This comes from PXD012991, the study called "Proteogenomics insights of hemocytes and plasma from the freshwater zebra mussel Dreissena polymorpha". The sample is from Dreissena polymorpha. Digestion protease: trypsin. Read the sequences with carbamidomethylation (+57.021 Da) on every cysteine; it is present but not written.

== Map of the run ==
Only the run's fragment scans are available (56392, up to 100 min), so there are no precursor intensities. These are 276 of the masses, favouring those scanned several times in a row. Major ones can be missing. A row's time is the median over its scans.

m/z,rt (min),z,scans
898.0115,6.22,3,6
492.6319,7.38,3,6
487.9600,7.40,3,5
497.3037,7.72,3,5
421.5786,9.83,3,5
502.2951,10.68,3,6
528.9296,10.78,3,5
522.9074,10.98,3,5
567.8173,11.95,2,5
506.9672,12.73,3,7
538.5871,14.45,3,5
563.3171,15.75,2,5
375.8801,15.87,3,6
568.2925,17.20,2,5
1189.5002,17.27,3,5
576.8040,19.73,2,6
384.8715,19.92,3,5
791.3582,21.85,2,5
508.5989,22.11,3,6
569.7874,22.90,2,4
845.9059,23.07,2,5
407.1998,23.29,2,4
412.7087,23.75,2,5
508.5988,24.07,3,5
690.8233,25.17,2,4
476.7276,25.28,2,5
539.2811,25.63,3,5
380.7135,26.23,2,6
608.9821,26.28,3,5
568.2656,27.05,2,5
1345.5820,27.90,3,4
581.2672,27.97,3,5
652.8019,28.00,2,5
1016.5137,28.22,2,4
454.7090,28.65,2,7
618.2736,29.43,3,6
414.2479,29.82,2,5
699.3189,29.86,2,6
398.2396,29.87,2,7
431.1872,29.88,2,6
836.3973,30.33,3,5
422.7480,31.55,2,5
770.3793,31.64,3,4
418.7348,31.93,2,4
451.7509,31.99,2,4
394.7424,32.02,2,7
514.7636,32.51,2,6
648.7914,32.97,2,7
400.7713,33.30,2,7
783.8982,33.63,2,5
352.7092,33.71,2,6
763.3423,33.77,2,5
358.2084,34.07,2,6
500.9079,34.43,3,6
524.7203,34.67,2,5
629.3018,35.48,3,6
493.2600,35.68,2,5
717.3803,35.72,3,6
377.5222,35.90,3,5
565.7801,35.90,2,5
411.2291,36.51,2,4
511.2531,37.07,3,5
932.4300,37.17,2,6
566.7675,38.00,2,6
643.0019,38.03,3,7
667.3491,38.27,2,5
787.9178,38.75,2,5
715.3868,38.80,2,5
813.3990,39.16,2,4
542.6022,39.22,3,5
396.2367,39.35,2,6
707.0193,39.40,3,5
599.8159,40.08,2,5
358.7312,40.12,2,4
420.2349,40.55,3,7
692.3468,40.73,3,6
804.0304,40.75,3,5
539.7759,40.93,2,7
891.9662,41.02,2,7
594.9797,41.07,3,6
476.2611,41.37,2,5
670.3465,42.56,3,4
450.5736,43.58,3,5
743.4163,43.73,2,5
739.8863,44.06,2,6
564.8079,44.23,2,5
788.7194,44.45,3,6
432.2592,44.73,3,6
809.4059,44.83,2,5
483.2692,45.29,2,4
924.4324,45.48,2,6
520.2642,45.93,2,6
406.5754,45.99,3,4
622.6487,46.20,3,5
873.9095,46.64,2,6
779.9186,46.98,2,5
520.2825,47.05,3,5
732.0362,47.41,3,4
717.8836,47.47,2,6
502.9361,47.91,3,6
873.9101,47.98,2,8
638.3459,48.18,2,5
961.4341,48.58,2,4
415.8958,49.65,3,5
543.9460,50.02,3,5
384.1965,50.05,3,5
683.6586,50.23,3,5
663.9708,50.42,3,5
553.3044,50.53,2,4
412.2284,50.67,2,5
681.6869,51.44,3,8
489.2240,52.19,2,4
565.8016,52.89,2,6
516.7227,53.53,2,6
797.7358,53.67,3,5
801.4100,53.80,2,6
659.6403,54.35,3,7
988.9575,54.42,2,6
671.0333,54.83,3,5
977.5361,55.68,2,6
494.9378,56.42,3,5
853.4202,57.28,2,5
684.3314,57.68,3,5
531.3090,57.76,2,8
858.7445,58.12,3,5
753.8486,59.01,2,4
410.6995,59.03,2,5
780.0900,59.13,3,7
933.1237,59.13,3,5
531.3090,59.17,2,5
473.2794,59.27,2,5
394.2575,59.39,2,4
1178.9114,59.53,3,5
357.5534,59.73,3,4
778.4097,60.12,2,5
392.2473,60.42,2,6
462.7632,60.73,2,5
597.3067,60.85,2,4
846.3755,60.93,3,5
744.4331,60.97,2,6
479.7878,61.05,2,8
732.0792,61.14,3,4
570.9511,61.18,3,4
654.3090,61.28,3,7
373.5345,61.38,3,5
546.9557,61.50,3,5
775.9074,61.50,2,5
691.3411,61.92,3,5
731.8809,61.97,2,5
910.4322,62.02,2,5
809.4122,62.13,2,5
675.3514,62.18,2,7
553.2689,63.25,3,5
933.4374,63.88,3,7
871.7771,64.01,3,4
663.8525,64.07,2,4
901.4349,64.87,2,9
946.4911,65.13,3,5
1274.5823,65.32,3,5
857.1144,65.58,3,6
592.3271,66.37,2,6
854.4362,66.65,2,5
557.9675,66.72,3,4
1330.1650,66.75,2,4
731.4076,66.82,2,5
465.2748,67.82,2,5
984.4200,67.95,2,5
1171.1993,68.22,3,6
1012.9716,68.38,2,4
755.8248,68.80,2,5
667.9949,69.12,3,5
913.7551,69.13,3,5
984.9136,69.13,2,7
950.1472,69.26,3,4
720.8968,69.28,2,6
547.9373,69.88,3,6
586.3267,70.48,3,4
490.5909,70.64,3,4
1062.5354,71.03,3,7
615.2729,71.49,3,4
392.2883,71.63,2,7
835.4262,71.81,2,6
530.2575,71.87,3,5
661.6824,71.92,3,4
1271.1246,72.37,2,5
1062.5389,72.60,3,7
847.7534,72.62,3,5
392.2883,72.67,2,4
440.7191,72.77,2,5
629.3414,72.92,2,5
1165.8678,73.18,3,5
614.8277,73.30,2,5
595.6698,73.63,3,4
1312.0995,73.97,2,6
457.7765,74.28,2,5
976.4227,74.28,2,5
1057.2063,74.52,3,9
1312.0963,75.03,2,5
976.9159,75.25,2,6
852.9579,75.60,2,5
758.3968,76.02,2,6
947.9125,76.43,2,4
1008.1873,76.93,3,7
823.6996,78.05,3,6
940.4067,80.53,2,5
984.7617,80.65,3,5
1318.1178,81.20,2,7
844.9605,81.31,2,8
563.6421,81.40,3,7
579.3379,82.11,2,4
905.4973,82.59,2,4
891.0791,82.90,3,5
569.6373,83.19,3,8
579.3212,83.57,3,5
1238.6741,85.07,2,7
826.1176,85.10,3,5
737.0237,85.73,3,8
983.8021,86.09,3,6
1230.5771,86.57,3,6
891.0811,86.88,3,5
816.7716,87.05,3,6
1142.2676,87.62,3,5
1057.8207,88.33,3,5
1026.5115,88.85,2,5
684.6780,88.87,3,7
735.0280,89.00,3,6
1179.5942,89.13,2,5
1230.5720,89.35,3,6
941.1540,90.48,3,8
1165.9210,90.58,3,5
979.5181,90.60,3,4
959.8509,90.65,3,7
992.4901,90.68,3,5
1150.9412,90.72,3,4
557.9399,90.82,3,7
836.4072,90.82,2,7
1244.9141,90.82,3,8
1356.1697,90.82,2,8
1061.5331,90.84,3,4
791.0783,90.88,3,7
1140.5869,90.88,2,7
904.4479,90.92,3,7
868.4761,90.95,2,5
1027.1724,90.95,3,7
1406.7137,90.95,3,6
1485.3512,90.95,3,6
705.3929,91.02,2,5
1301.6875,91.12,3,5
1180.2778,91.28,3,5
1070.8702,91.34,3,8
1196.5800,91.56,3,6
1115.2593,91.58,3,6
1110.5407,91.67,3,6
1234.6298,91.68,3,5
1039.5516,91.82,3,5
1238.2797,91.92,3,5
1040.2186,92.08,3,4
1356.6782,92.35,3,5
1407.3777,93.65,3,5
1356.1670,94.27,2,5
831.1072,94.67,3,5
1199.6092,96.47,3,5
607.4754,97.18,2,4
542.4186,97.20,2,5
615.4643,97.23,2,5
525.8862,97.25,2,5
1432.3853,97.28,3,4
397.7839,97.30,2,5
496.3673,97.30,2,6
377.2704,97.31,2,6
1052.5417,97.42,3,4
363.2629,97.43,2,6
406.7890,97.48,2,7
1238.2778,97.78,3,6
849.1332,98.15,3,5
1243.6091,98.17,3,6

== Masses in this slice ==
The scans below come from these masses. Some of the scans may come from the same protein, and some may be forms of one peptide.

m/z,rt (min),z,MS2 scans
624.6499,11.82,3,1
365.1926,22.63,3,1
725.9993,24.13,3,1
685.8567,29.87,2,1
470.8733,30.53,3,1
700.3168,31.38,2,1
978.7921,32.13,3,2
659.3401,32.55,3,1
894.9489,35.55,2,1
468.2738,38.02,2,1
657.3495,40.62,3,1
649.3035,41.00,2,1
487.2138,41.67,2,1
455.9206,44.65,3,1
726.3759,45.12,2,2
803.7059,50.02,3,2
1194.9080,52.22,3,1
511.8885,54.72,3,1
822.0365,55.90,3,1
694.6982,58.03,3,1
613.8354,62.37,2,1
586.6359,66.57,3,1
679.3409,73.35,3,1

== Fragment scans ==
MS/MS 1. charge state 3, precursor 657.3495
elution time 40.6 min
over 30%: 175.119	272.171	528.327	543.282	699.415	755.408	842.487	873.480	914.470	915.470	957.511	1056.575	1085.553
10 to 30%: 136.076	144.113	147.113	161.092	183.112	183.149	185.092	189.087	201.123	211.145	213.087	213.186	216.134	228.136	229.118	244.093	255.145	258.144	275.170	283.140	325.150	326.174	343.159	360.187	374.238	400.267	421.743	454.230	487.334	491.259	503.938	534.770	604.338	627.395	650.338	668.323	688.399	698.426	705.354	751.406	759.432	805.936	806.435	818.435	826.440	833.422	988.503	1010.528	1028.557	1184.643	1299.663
Best candidate: TSK(carb)TPLDQVDSGAVQKPR
How sure: strong, 90%
Source protein: Chromo domain-containing protein (DPMN_174104, A0A9D4IIA1)
Fragment ions:
175.119: y1 +R
272.171: y2 +P
400.267: y3 +K
528.327: y4 +Q
627.395: y5 +V
698.426: y6 +A
842.487: y8 +SG
421.743: y8^2
957.511: y9 +D
1056.575: y10 +V
1184.643: y11 +Q
1299.663: y12 +D
650.338: y12^2
755.408: y14^2 +PL
805.936: y15^2 +T
189.087: b2 +TS
360.187: b3 +K(carb)
914.470: b8
255.145: y2-NH3
343.159: b3-NH3
161.092: a2
183.149: int. PL-CO
201.123: int. LD-CO
211.145: int. PL
228.136: int. QV
229.118: int. LD
244.093: int. DQ
326.174: int. PLD
454.230: int. PLDQ
668.323: int. PLDQVD
806.435: y15^2 M+1
915.470: b8 M+1

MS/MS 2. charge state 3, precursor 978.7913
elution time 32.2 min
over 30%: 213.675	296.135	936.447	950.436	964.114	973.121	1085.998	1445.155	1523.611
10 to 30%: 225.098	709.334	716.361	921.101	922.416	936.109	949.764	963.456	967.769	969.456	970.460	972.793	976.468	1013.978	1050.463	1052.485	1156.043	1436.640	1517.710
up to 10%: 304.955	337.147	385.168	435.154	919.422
Best candidate: unknown

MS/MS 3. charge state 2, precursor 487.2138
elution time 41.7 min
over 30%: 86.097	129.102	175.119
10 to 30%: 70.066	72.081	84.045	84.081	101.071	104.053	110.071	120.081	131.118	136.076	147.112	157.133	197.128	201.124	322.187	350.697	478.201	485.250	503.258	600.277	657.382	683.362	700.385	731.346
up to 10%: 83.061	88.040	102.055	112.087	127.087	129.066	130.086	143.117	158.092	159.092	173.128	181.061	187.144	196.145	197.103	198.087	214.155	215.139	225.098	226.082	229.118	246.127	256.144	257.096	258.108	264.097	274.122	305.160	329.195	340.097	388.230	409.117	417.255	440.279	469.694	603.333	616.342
Best candidate: QNMDYFR
How sure: strong, 95%
Source protein: Tyrosine-protein kinase (DPMN_084088, A0A9D3YB46)
Fragment ions:
175.119: y1 +R
322.187: y2 +F
485.250: y3 +Y
600.277: y4 +D
158.092: y1-NH3
305.160: y2-NH3
225.098: b2-H2O
226.082: b2-NH3
101.071: a1
478.201: prec-H2O^2
84.045: imm Q-NH3
88.040: imm D
104.053: imm M
112.087: imm R-NH3
120.081: imm F
136.076: imm Y

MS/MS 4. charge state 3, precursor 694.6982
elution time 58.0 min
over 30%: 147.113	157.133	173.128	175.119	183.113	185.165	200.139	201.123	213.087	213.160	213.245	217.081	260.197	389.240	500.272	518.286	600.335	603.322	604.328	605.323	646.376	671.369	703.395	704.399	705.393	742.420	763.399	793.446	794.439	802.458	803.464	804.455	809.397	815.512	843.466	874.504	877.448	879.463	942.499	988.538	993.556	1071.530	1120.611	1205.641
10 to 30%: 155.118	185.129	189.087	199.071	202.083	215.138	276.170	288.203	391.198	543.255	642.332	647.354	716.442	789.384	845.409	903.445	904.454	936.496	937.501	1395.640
Best candidate: unidentified

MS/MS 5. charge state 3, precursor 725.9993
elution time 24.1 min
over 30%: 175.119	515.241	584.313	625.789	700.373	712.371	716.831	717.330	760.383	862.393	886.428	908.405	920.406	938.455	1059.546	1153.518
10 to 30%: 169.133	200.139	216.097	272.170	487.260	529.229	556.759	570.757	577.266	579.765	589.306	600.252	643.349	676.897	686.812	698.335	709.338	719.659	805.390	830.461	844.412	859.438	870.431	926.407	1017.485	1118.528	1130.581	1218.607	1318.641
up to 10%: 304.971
Best candidate: LDAYRADDHTMGEGPQKDR as its M+1 isotope
How sure: strong, 90%
Source protein: Syntaxin-binding protein 1 (DPMN_179480, A0A9D4IMD6)
Fragment ions:
175.119: y1 +R
643.349: y5
700.373: y6 +G
886.428: y8 +GE
1017.485: y9 +M
1118.528: y10 +T
805.390: b7
920.406: b8 +D
529.229: b9^2 +H
579.765: b10^2 +T
570.757: b10-H2O^2
719.659: prec-H2O^3

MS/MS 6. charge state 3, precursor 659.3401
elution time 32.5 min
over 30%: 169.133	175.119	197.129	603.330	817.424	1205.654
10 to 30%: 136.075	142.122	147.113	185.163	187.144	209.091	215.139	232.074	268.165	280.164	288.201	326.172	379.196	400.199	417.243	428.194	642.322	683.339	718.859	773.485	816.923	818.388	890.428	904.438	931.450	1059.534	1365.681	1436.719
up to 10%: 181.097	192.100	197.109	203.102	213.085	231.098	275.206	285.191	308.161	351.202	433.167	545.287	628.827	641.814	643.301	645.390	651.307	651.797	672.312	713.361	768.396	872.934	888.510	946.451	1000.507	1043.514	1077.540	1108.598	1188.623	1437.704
Best candidate: LTEPVACPGYDKEQLKK
How sure: strong, 90%
Source protein: Tyrosine-protein kinase (DPMN_084088, A0A9D3YB46)
Fragment ions:
147.113: y1 +K
275.206: y2 +K
645.390: y5 +EQL
773.485: y6 +K
888.510: y7 +D
1108.598: y9 +GY
1205.654: y10 +P
603.330: y10^2
1365.681: y11 +C
683.339: y11^2
1436.719: y12 +A
718.859: y12^2
768.396: y13^2 +V
816.923: y14^2 +P
215.139: b2 +LT
1188.623: y10-NH3
872.934: y15-NH3^2
197.129: b2-H2O
326.172: b3-H2O
187.144: a2
203.102: int. TE-CO
213.085: int. TE-H2O
231.098: int. TE
232.074: int. AC
268.165: int. PVA
428.194: int. PVAC
136.075: imm Y
817.424: y14^2 M+1

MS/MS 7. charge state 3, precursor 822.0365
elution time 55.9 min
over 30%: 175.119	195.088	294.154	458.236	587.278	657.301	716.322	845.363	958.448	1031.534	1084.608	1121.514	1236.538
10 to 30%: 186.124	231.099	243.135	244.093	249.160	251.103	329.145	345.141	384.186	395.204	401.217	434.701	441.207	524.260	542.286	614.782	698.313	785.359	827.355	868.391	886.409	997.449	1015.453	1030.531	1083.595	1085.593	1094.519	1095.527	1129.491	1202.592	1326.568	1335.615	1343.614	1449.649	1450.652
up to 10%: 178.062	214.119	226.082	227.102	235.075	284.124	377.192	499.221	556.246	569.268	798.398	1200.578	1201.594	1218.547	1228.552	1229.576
Best candidate: GHVTFDQTENVDYLEEEGPER
How sure: very strong, 99%
Source protein: Ankyrin (DPMN_032705, A0A9D4RI74)
Fragment ions:
175.119: y1 +R
401.217: y3 +PE
458.236: y4 +G
587.278: y5 +E
716.322: y6 +E
845.363: y7 +E
958.448: y8 +L
1121.514: y9 +Y
1236.538: y10 +D
1335.615: y11 +V
1449.649: y12 +N
195.088: b2 +GH
294.154: b3 +V
395.204: b4 +T
657.301: b6 +FD
785.359: b7 +Q
886.409: b8 +T
1015.453: b9 +E
1129.491: b10 +N
1228.552: b11 +V
614.782: b11^2
384.186: y3-NH3
441.207: y4-NH3
569.268: y5-H2O
698.313: y6-H2O
827.355: y7-H2O
377.192: b4-H2O
524.260: b5-H2O
868.391: b8-H2O
434.701: b8-H2O^2
499.221: b9-H2O^2
556.246: b10-H2O^2
1326.568: b12-NH3
186.124: int. NV-CO
214.119: int. NV
227.102: int. PE
231.099: int. TE
243.135: int. LE
244.093: int. DQ
284.124: int. EGP
329.145: int. NVD
345.141: int. DQT
1450.652: y12 M+1

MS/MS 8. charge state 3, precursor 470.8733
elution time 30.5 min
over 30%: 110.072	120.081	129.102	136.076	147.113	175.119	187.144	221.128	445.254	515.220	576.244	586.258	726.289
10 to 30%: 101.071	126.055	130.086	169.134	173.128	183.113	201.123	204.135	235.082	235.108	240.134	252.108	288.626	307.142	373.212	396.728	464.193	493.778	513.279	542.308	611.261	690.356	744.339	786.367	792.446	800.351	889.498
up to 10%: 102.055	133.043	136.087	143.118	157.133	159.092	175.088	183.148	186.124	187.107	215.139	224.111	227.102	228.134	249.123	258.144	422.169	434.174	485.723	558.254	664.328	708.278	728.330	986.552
Best candidate: NREDAVDFCER
How sure: very strong, 99%
Source protein: NADH dehydrogenase [ubiquinone] iron-sulfur protein 4, mitochondrial (DPMN_113720, A0A9D4KIR6)
Fragment ions:
175.119: y1 +R
464.193: y3 +CE
611.261: y4 +F
726.289: y5 +D
515.220: b4
586.258: b5 +A
800.351: b7 +VD
708.278: y5-H2O
102.055: imm E
120.081: imm F
133.043: imm C(cam)
Probable co-eluting peptide: LSGAPPPPVHAVNR/3 at m/z 471.27, with b2 201.123, b3 258.144, y7 792.446, y8 889.498, y9 986.552

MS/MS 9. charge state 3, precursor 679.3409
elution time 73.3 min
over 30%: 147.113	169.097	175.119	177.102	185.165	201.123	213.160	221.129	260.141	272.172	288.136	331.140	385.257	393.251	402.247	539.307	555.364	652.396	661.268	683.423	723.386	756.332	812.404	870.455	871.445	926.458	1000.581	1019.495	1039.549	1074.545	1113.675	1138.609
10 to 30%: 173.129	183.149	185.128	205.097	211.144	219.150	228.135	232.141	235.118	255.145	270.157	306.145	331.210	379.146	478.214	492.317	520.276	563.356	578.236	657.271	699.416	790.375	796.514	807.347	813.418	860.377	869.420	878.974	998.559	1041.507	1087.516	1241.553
Best candidate: VLPHDNNTAGFFCAVFVK
How sure: very strong, 99%
Source protein: SAM-dependent MTase RsmB/NOP-type domain-containing protein (DPMN_162895, A0A9D4EQ76)
Fragment ions:
147.113: y1 +K
393.251: y3 +FV
492.317: y4 +V
563.356: y5 +A
723.386: y6 +C
870.455: y7 +F
1074.545: y9 +GF
213.160: b2 +VL
1019.495: b10
185.165: a2
379.146: int. FCA
478.214: int. FCAV
578.236: int. PHDNN

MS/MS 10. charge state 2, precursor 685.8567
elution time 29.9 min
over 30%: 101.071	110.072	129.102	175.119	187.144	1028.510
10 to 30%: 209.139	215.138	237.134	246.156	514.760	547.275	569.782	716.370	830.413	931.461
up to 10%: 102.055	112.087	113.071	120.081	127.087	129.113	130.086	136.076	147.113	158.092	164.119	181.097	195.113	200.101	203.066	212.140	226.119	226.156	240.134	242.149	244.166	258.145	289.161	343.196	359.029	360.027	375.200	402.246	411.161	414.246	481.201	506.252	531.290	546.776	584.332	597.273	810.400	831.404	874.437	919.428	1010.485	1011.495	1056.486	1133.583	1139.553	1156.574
Best candidate: TLQPTNGQELNR
How sure: very strong, 99%
Source protein: Exocyst complex component Sec8 (DPMN_167707, A0A9D4F515)
Fragment ions:
175.119: y1 +R
289.161: y2 +N
402.246: y3 +L
531.290: y4 +E
716.370: y6 +GQ
830.413: y7 +N
931.461: y8 +T
1028.510: y9 +P
514.760: y9^2
1156.574: y10 +Q
215.138: b2 +TL
343.196: b3 +Q
158.092: y1-NH3
1011.495: y9-NH3
506.252: y9-NH3^2
1139.553: y10-NH3
569.782: y10-H2O^2
187.144: a2
226.119: int. QP
242.149: int. LQ
101.071: imm Q
102.055: imm E
112.087: imm R-NH3
129.113: imm R

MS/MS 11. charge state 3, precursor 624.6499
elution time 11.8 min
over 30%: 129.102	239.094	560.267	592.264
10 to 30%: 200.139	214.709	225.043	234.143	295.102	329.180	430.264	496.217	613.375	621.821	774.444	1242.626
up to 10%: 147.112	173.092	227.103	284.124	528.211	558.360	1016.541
Best candidate: AKETAEPENQTDKPVSK
How sure: very strong, 99%
Source protein: SAM-dependent MTase RsmB/NOP-type domain-containing protein (DPMN_162895, A0A9D4EQ76)
Fragment ions:
147.112: y1 +K
234.143: y2 +S
430.264: y4 +PV
558.360: y5 +K
774.444: y7 +TD
1016.541: y9 +NQ
1242.626: y11 +PE
621.821: y11^2
200.139: b2 +AK
329.180: b3 +E
129.102: y1-H2O

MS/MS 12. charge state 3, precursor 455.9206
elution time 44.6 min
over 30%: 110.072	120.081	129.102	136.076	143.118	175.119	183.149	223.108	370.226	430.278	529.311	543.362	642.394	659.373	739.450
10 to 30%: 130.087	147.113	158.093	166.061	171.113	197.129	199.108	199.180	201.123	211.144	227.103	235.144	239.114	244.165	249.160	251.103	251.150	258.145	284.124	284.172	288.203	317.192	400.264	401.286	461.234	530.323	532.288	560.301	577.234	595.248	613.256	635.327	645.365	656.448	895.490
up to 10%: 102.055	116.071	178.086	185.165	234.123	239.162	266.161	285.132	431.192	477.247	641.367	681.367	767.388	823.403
Best candidate: THDGTTPLILAAR
How sure: very strong, 99%
Source protein: Notch (DPMN_145348, A0A9D4J188)
Fragment ions:
175.119: y1 +R
317.192: y3 +AA
430.278: y4 +L
543.362: y5 +I
656.448: y6 +L
239.114: b2 +TH
613.256: b6
823.403: b8 +PL
158.093: y1-NH3
595.248: b6-H2O
110.072: imm H

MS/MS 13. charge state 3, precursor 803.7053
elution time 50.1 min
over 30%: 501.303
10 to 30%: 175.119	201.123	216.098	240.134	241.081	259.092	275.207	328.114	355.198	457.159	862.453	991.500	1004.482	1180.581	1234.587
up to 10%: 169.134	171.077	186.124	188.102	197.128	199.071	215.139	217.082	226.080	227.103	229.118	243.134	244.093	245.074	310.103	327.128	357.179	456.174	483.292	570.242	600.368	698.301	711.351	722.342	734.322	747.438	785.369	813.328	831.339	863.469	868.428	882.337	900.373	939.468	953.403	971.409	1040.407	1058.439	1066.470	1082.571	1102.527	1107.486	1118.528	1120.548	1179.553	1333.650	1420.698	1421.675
Best candidate: QSEELEDSASVNEEDFVPEKK
How sure: very strong, 99%
Source protein: Ankyrin (DPMN_032705, A0A9D4RI74)
Fragment ions:
275.207: y2 +KK
501.303: y4 +PE
600.368: y5 +V
747.438: y6 +F
862.453: y7 +D
991.500: y8 +E
1120.548: y9 +E
1234.587: y10 +N
1333.650: y11 +V
1420.698: y12 +S
216.098: b2 +QS
831.339: b7
483.292: y4-H2O
1102.527: y9-H2O
199.071: b2-NH3
327.128: b3-H2O
328.114: b3-NH3
456.174: b4-H2O
457.159: b4-NH3
570.242: b5-NH3
698.301: b6-H2O
813.328: b7-H2O
900.373: b8-H2O
971.409: b9-H2O
1058.439: b10-H2O
188.102: a2
169.134: int. VP-CO
197.128: int. VP
215.139: int. EL-CO
217.082: int. SE
226.080: int. NE-H2O
227.103: int. PE
241.081: int. EE-H2O
243.134: int. EL
244.093: int. NE
245.074: int. ED
259.092: int. EE
355.198: int. PEK

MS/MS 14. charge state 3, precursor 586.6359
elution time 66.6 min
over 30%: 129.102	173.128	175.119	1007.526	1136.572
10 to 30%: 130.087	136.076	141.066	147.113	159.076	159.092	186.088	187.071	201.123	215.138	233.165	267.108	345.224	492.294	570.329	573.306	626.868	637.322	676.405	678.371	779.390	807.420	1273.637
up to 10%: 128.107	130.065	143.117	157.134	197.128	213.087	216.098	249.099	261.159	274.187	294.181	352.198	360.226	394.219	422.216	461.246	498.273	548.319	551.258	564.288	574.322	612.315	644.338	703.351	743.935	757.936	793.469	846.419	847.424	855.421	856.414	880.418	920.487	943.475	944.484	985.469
Best candidate: TVANVHESLEWFAVR
How sure: very strong, 99%
Source protein: Exocyst complex component Sec8 (DPMN_167707, A0A9D4F515)
Fragment ions:
175.119: y1 +R
274.187: y2 +V
345.224: y3 +A
492.294: y4 +F
678.371: y5 +W
807.420: y6 +E
920.487: y7 +L
1007.526: y8 +S
1136.572: y9 +E
1273.637: y10 +H
637.322: y10^2
779.390: y13^2 +ANV
201.123: b2 +TV
173.128: a2
186.088: int. AN
249.099: int. HE-H2O
267.108: int. HE
422.216: int. ANVH
159.092: imm W

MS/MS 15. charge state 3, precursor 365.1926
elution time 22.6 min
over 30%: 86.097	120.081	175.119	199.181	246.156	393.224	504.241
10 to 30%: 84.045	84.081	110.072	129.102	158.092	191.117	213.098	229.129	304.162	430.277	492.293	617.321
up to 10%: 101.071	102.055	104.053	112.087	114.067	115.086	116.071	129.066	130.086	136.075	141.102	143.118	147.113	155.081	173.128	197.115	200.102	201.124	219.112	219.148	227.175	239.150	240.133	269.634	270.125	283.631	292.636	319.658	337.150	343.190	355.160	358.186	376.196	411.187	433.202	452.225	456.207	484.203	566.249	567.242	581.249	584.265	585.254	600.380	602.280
Best candidate: QKDETVFAR
How sure: very strong, 99%
Source protein: Ankyrin (DPMN_032705, A0A9D4RI74)
Fragment ions:
175.119: y1 +R
246.156: y2 +A
393.224: y3 +F
197.115: y3^2
492.293: y4 +V
602.280: b5
158.092: y1-NH3
229.129: y2-NH3
376.196: y3-NH3
239.150: b2-H2O
240.133: b2-NH3
120.081: b2-H2O^2
355.160: b3-NH3
484.203: b4-NH3
584.265: b5-H2O
585.254: b5-NH3
292.636: b5-H2O^2
101.071: a1
173.128: int. TV-CO
191.117: int. FA-CO
201.124: int. TV
219.112: int. FA
84.045: imm E-H2O
84.081: imm K-NH3
102.055: imm E
112.087: imm R-NH3

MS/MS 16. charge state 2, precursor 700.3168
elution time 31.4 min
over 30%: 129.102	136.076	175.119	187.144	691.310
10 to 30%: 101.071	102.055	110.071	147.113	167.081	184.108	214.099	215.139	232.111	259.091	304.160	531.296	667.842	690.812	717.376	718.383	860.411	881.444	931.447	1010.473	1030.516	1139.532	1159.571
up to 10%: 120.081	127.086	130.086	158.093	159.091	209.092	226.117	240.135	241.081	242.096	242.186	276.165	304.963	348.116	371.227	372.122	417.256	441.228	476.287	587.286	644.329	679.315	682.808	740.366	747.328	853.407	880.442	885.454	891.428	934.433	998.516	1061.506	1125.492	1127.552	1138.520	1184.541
Best candidate: not identified
Part of the spectrum fits: LKEVALQAEDER/2 at m/z 700.87, with y1 175.119, b2 242.186, y2 304.160, b3 371.227, y6 747.328, y7 860.411, y8 931.447, y9 1030.516

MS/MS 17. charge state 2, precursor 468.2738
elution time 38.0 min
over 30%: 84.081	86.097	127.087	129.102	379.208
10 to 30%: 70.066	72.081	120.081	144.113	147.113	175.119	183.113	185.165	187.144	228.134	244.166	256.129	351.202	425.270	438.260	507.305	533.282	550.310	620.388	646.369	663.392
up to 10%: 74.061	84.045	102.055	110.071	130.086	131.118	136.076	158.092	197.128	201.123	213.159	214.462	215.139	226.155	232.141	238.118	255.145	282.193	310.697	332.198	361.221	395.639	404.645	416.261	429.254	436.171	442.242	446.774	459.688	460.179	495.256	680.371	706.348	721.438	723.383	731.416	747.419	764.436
Best candidate: unidentified

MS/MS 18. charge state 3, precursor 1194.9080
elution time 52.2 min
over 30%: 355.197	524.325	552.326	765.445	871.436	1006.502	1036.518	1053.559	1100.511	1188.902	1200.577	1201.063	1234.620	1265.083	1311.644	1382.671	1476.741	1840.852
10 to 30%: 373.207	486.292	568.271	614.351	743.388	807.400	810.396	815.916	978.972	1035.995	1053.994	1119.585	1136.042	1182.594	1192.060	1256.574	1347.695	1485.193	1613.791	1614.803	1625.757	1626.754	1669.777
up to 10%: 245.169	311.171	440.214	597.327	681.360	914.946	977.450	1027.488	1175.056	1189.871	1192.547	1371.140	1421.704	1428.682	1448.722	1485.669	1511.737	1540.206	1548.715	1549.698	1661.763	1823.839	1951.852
Best candidate: RAPQVPQNDLDLEHQSQNEAEEPNVEQIEPK as its M+1 isotope
How sure: very strong, 99%
Source protein: Ankyrin (DPMN_032705, A0A9D4RI74)
Fragment ions:
373.207: y3 +EPK
486.292: y4 +I
614.351: y5 +Q
743.388: y6 +E
1053.559: y9 +PNV
1182.594: y10 +E
1311.644: y11 +E
1382.671: y12 +A
1511.737: y13 +E
1625.757: y14 +N
1840.852: y16 +SQ
552.326: b5
1006.502: b9
1119.585: b10 +L
1234.620: b11 +D
1347.695: b12 +L
1476.741: b13 +E
1613.791: b14 +H
807.400: b14^2
871.436: b15^2 +Q
914.946: b16^2 +S
978.972: b17^2 +Q
1035.995: b18^2 +N
1100.511: b19^2 +E
1136.042: b20^2 +A
1200.577: b21^2 +E
1265.083: b22^2 +E
1548.715: b27^2
1669.777: b29^2 +IE
355.197: y3-H2O
597.327: y5-NH3
1036.518: y9-NH3
1823.839: y16-NH3
1951.852: y17-NH3
1027.488: b18-NH3^2
1192.060: b21-NH3^2
1256.574: b22-NH3^2
1540.206: b27-NH3^2
1188.902: prec-NH3^3
311.171: int. PNV
440.214: int. EPNV
568.271: int. PQNDL
681.360: int. PNVEQI
1614.803: b14 M+1
1626.754: y14 M+1

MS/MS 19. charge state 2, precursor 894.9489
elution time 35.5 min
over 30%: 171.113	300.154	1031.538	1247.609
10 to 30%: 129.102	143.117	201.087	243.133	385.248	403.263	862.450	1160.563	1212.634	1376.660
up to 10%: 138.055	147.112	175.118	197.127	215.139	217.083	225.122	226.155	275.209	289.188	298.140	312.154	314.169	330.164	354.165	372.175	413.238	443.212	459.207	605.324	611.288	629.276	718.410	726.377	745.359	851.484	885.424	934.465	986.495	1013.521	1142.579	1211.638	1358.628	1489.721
Best candidate: VAELESEPSELSDQKK
How sure: very strong, 99%
Source protein: Ankyrin (DPMN_032705, A0A9D4RI74)
Fragment ions:
147.112: y1 +K
275.209: y2 +K
403.263: y3 +Q
605.324: y5 +SD
718.410: y6 +L
1031.538: y9 +PSE
1160.563: y10 +E
1247.609: y11 +S
1376.660: y12 +E
1489.721: y13 +L
745.359: y13^2
171.113: b2 +VA
300.154: b3 +E
413.238: b4 +L
129.102: y1-H2O
1013.521: y9-H2O
1142.579: y10-H2O
1358.628: y12-H2O
143.117: a2
201.087: int. AE
215.139: int. EL-CO
217.083: int. ES
225.122: int. EL-H2O
243.133: int. EL
312.154: int. LES-H2O
314.169: int. AEL
330.164: int. LES
354.165: int. ELE-H2O
372.175: int. ELE
443.212: int. AELE
459.207: int. ELES
629.276: int. PSELSD

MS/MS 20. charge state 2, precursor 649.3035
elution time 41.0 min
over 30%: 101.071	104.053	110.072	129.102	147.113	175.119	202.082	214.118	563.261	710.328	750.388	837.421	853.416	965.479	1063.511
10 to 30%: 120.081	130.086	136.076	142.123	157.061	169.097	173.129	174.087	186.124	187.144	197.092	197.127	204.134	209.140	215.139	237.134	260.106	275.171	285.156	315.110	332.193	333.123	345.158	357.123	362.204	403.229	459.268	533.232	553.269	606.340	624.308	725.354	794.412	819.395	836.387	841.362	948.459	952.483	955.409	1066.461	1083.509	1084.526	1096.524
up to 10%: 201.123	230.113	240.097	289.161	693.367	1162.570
Best candidate: NSMQSGSFGLNR
How sure: very strong, 99%
Source protein: NADH dehydrogenase [ubiquinone] iron-sulfur protein 4, mitochondrial (DPMN_113720, A0A9D4KIR6)
Fragment ions:
175.119: y1 +R
289.161: y2 +N
459.268: y4 +GL
606.340: y5 +F
693.367: y6 +S
750.388: y7 +G
837.421: y8 +S
965.479: y9 +Q
1096.524: y10 +M
202.082: b2 +NS
333.123: b3 +M
948.459: y9-NH3
315.110: b3-H2O
174.087: a2
285.156: int. GLN
101.071: imm Q
104.053: imm M
120.081: imm F
Probable co-eluting peptide: VNMVQTASQYR/2 at m/z 648.82, with b2 214.118, b3 345.158, y4 553.269, y5 624.308, y6 725.354, y7 853.416, y8 952.483

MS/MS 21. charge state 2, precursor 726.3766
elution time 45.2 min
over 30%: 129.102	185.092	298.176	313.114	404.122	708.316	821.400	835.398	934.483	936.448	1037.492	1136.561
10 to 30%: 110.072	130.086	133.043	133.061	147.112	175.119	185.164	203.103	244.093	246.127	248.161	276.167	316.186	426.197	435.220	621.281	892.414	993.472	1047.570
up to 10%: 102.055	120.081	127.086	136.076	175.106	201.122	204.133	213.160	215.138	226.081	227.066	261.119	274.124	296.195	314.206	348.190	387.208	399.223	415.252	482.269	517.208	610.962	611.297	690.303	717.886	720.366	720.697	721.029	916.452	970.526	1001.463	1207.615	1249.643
Best candidate: TTIVTTPTMTETR
How sure: very strong, 99%
Source protein: Chromo domain-containing protein (DPMN_174104, A0A9D4IIA1)
Fragment ions:
175.119: y1 +R
276.167: y2 +T
835.398: y7
936.448: y8 +T
1037.492: y9 +T
1136.561: y10 +V
1249.643: y11 +I
203.103: b2 +TT
316.186: b3 +I
415.252: b4 +V
185.092: b2-H2O
298.176: b3-H2O
175.106: a2
185.164: int. IV-CO
201.122: int. VT
213.160: int. IV
215.138: int. TI
296.195: int. TIV-H2O
314.206: int. TIV
399.223: int. VTTP
102.055: imm E

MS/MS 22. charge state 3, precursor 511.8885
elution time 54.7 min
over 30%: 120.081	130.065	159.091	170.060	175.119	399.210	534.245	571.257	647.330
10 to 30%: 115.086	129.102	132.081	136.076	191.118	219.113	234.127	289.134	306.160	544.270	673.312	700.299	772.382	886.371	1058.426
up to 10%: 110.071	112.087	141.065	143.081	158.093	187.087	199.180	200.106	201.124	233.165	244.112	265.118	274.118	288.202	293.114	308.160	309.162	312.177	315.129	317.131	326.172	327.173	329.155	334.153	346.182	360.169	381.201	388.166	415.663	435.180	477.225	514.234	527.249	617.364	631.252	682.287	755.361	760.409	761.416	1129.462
Best candidate: WFAAGDWEGDSHR
How sure: very strong, 99%
Source protein: Tyrosine-protein kinase (DPMN_084088, A0A9D3YB46)
Fragment ions:
175.119: y1 +R
312.177: y2 +H
399.210: y3 +S
200.106: y3^2
514.234: y4 +D
571.257: y5 +G
700.299: y6 +E
886.371: y7 +W
1058.426: y9 +GD
1129.462: y10 +A
334.153: b2 +WF
158.093: y1-NH3
381.201: y3-H2O
682.287: y6-H2O
435.180: y7-NH3^2
306.160: a2
115.086: int. AA-CO
143.081: int. AA
191.118: int. FA-CO
219.113: int. FA
315.129: int. AAGD
110.071: imm H
112.087: imm R-NH3
120.081: imm F
159.091: imm W
Probable co-eluting peptide: DIKSDNVLLGMNGR/3 at m/z 511.27, with y3 346.182, y4 477.225, y5 534.245, y6 647.330, b6 673.312, y7 760.409, b7 772.382

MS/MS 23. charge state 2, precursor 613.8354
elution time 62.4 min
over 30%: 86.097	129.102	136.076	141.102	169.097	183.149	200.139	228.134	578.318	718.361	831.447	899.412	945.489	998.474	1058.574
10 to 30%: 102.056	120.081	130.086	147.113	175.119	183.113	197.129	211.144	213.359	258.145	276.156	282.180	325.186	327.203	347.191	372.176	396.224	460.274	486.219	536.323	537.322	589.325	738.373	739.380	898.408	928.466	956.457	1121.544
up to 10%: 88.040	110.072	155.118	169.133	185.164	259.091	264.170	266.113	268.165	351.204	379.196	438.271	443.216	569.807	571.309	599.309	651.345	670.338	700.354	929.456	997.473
Best candidate: APINLEELAEK
How sure: very strong, 99%
Source protein: Ankyrin (DPMN_032705, A0A9D4RI74)
Fragment ions:
147.113: y1 +K
276.156: y2 +E
347.191: y3 +A
460.274: y4 +L
589.325: y5 +E
718.361: y6 +E
831.447: y7 +L
945.489: y8 +N
1058.574: y9 +I
578.318: y10^2 +P
169.097: b2 +AP
282.180: b3 +I
396.224: b4 +N
129.102: y1-H2O
130.086: y1-NH3
258.145: y2-H2O
571.309: y5-H2O
700.354: y6-H2O
928.466: y8-NH3
569.807: y10-NH3^2
264.170: b3-H2O
379.196: b4-NH3
141.102: a2
183.149: int. PI-CO
200.139: int. IN-CO
211.144: int. PI
228.134: int. IN
259.091: int. EE
325.186: int. PIN
372.176: int. LEE
438.271: int. PINL
443.216: int. EELA
486.219: int. NLEE
86.097: imm L/I
102.056: imm E

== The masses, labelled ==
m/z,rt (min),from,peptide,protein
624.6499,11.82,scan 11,AKETAEPENQTDKPVSK,SAM-dependent MTase RsmB/NOP-type domain-containing protein (A0A9D4EQ76)
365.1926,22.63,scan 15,QKDETVFAR,Ankyrin (A0A9D4RI74)
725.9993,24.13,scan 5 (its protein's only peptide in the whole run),LDAYRADDHTMGEGPQKDR as its M+1 isotope,Syntaxin-binding protein 1 (A0A9D4IMD6) (rests on one peptide)
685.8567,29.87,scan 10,TLQPTNGQELNR,Exocyst complex component Sec8 (A0A9D4F515)
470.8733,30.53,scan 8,NREDAVDFCER,"NADH dehydrogenase [ubiquinone] iron-sulfur protein 4, mitochondrial (A0A9D4KIR6)"
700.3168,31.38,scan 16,unlabelled,-
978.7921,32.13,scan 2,unlabelled,-
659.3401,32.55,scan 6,LTEPVACPGYDKEQLKK,Tyrosine-protein kinase (A0A9D3YB46)
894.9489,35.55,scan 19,VAELESEPSELSDQKK,Ankyrin (A0A9D4RI74)
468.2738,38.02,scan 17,unlabelled,-
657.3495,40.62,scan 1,TSK(carb)TPLDQVDSGAVQKPR,Chromo domain-containing protein (A0A9D4IIA1)
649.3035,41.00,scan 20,NSMQSGSFGLNR,"NADH dehydrogenase [ubiquinone] iron-sulfur protein 4, mitochondrial (A0A9D4KIR6)"
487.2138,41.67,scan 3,QNMDYFR,Tyrosine-protein kinase (A0A9D3YB46)
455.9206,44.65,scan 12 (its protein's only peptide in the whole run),THDGTTPLILAAR,Notch (A0A9D4J188) (rests on one peptide)
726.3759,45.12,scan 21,TTIVTTPTMTETR,Chromo domain-containing protein (A0A9D4IIA1)
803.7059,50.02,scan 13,QSEELEDSASVNEEDFVPEKK,Ankyrin (A0A9D4RI74)
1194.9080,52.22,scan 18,RAPQVPQNDLDLEHQSQNEAEEPNVEQIEPK as its M+1 isotope,Ankyrin (A0A9D4RI74)
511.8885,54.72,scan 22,WFAAGDWEGDSHR,Tyrosine-protein kinase (A0A9D3YB46)
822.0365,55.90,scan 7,GHVTFDQTENVDYLEEEGPER,Ankyrin (A0A9D4RI74)
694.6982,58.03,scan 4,unlabelled,-
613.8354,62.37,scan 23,APINLEELAEK,Ankyrin (A0A9D4RI74)
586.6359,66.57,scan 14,TVANVHESLEWFAVR,Exocyst complex component Sec8 (A0A9D4F515)
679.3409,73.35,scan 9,VLPHDNNTAGFFCAVFVK,SAM-dependent MTase RsmB/NOP-type domain-containing protein (A0A9D4EQ76)

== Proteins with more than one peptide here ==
- Scans 1 and 21: 2 peptides of Chromo domain-containing protein (DPMN_174104, A0A9D4IIA1). These scans cover residues 119-131 and 173-190 of its 267 residues.
- Scans 3, 6 and 22: 3 peptides of Tyrosine-protein kinase (DPMN_084088, A0A9D3YB46). These scans cover residues 255-271, 278-284 and 352-364 of its 567 residues.
- Scans 7, 13, 15, 18, 19 and 23: 6 peptides of Ankyrin (DPMN_032705, A0A9D4RI74). These scans cover residues 693-708, 734-763, 775-805, 914-934 and 1156-1166 of its 1336 residues.
- Scans 8 and 20: 2 peptides of NADH dehydrogenase [ubiquinone] iron-sulfur protein 4, mitochondrial (DPMN_113720, A0A9D4KIR6). These scans cover residues 79-90 and 124-134 of its 169 residues.
- Scans 9 and 11: 2 peptides of SAM-dependent MTase RsmB/NOP-type domain-containing protein (DPMN_162895, A0A9D4EQ76). These scans cover residues 252-269 and 308-324 of its 600 residues.
- Scans 10 and 14: 2 peptides of Exocyst complex component Sec8 (DPMN_167707, A0A9D4F515). These scans cover residues 267-278 and 322-336 of its 574 residues.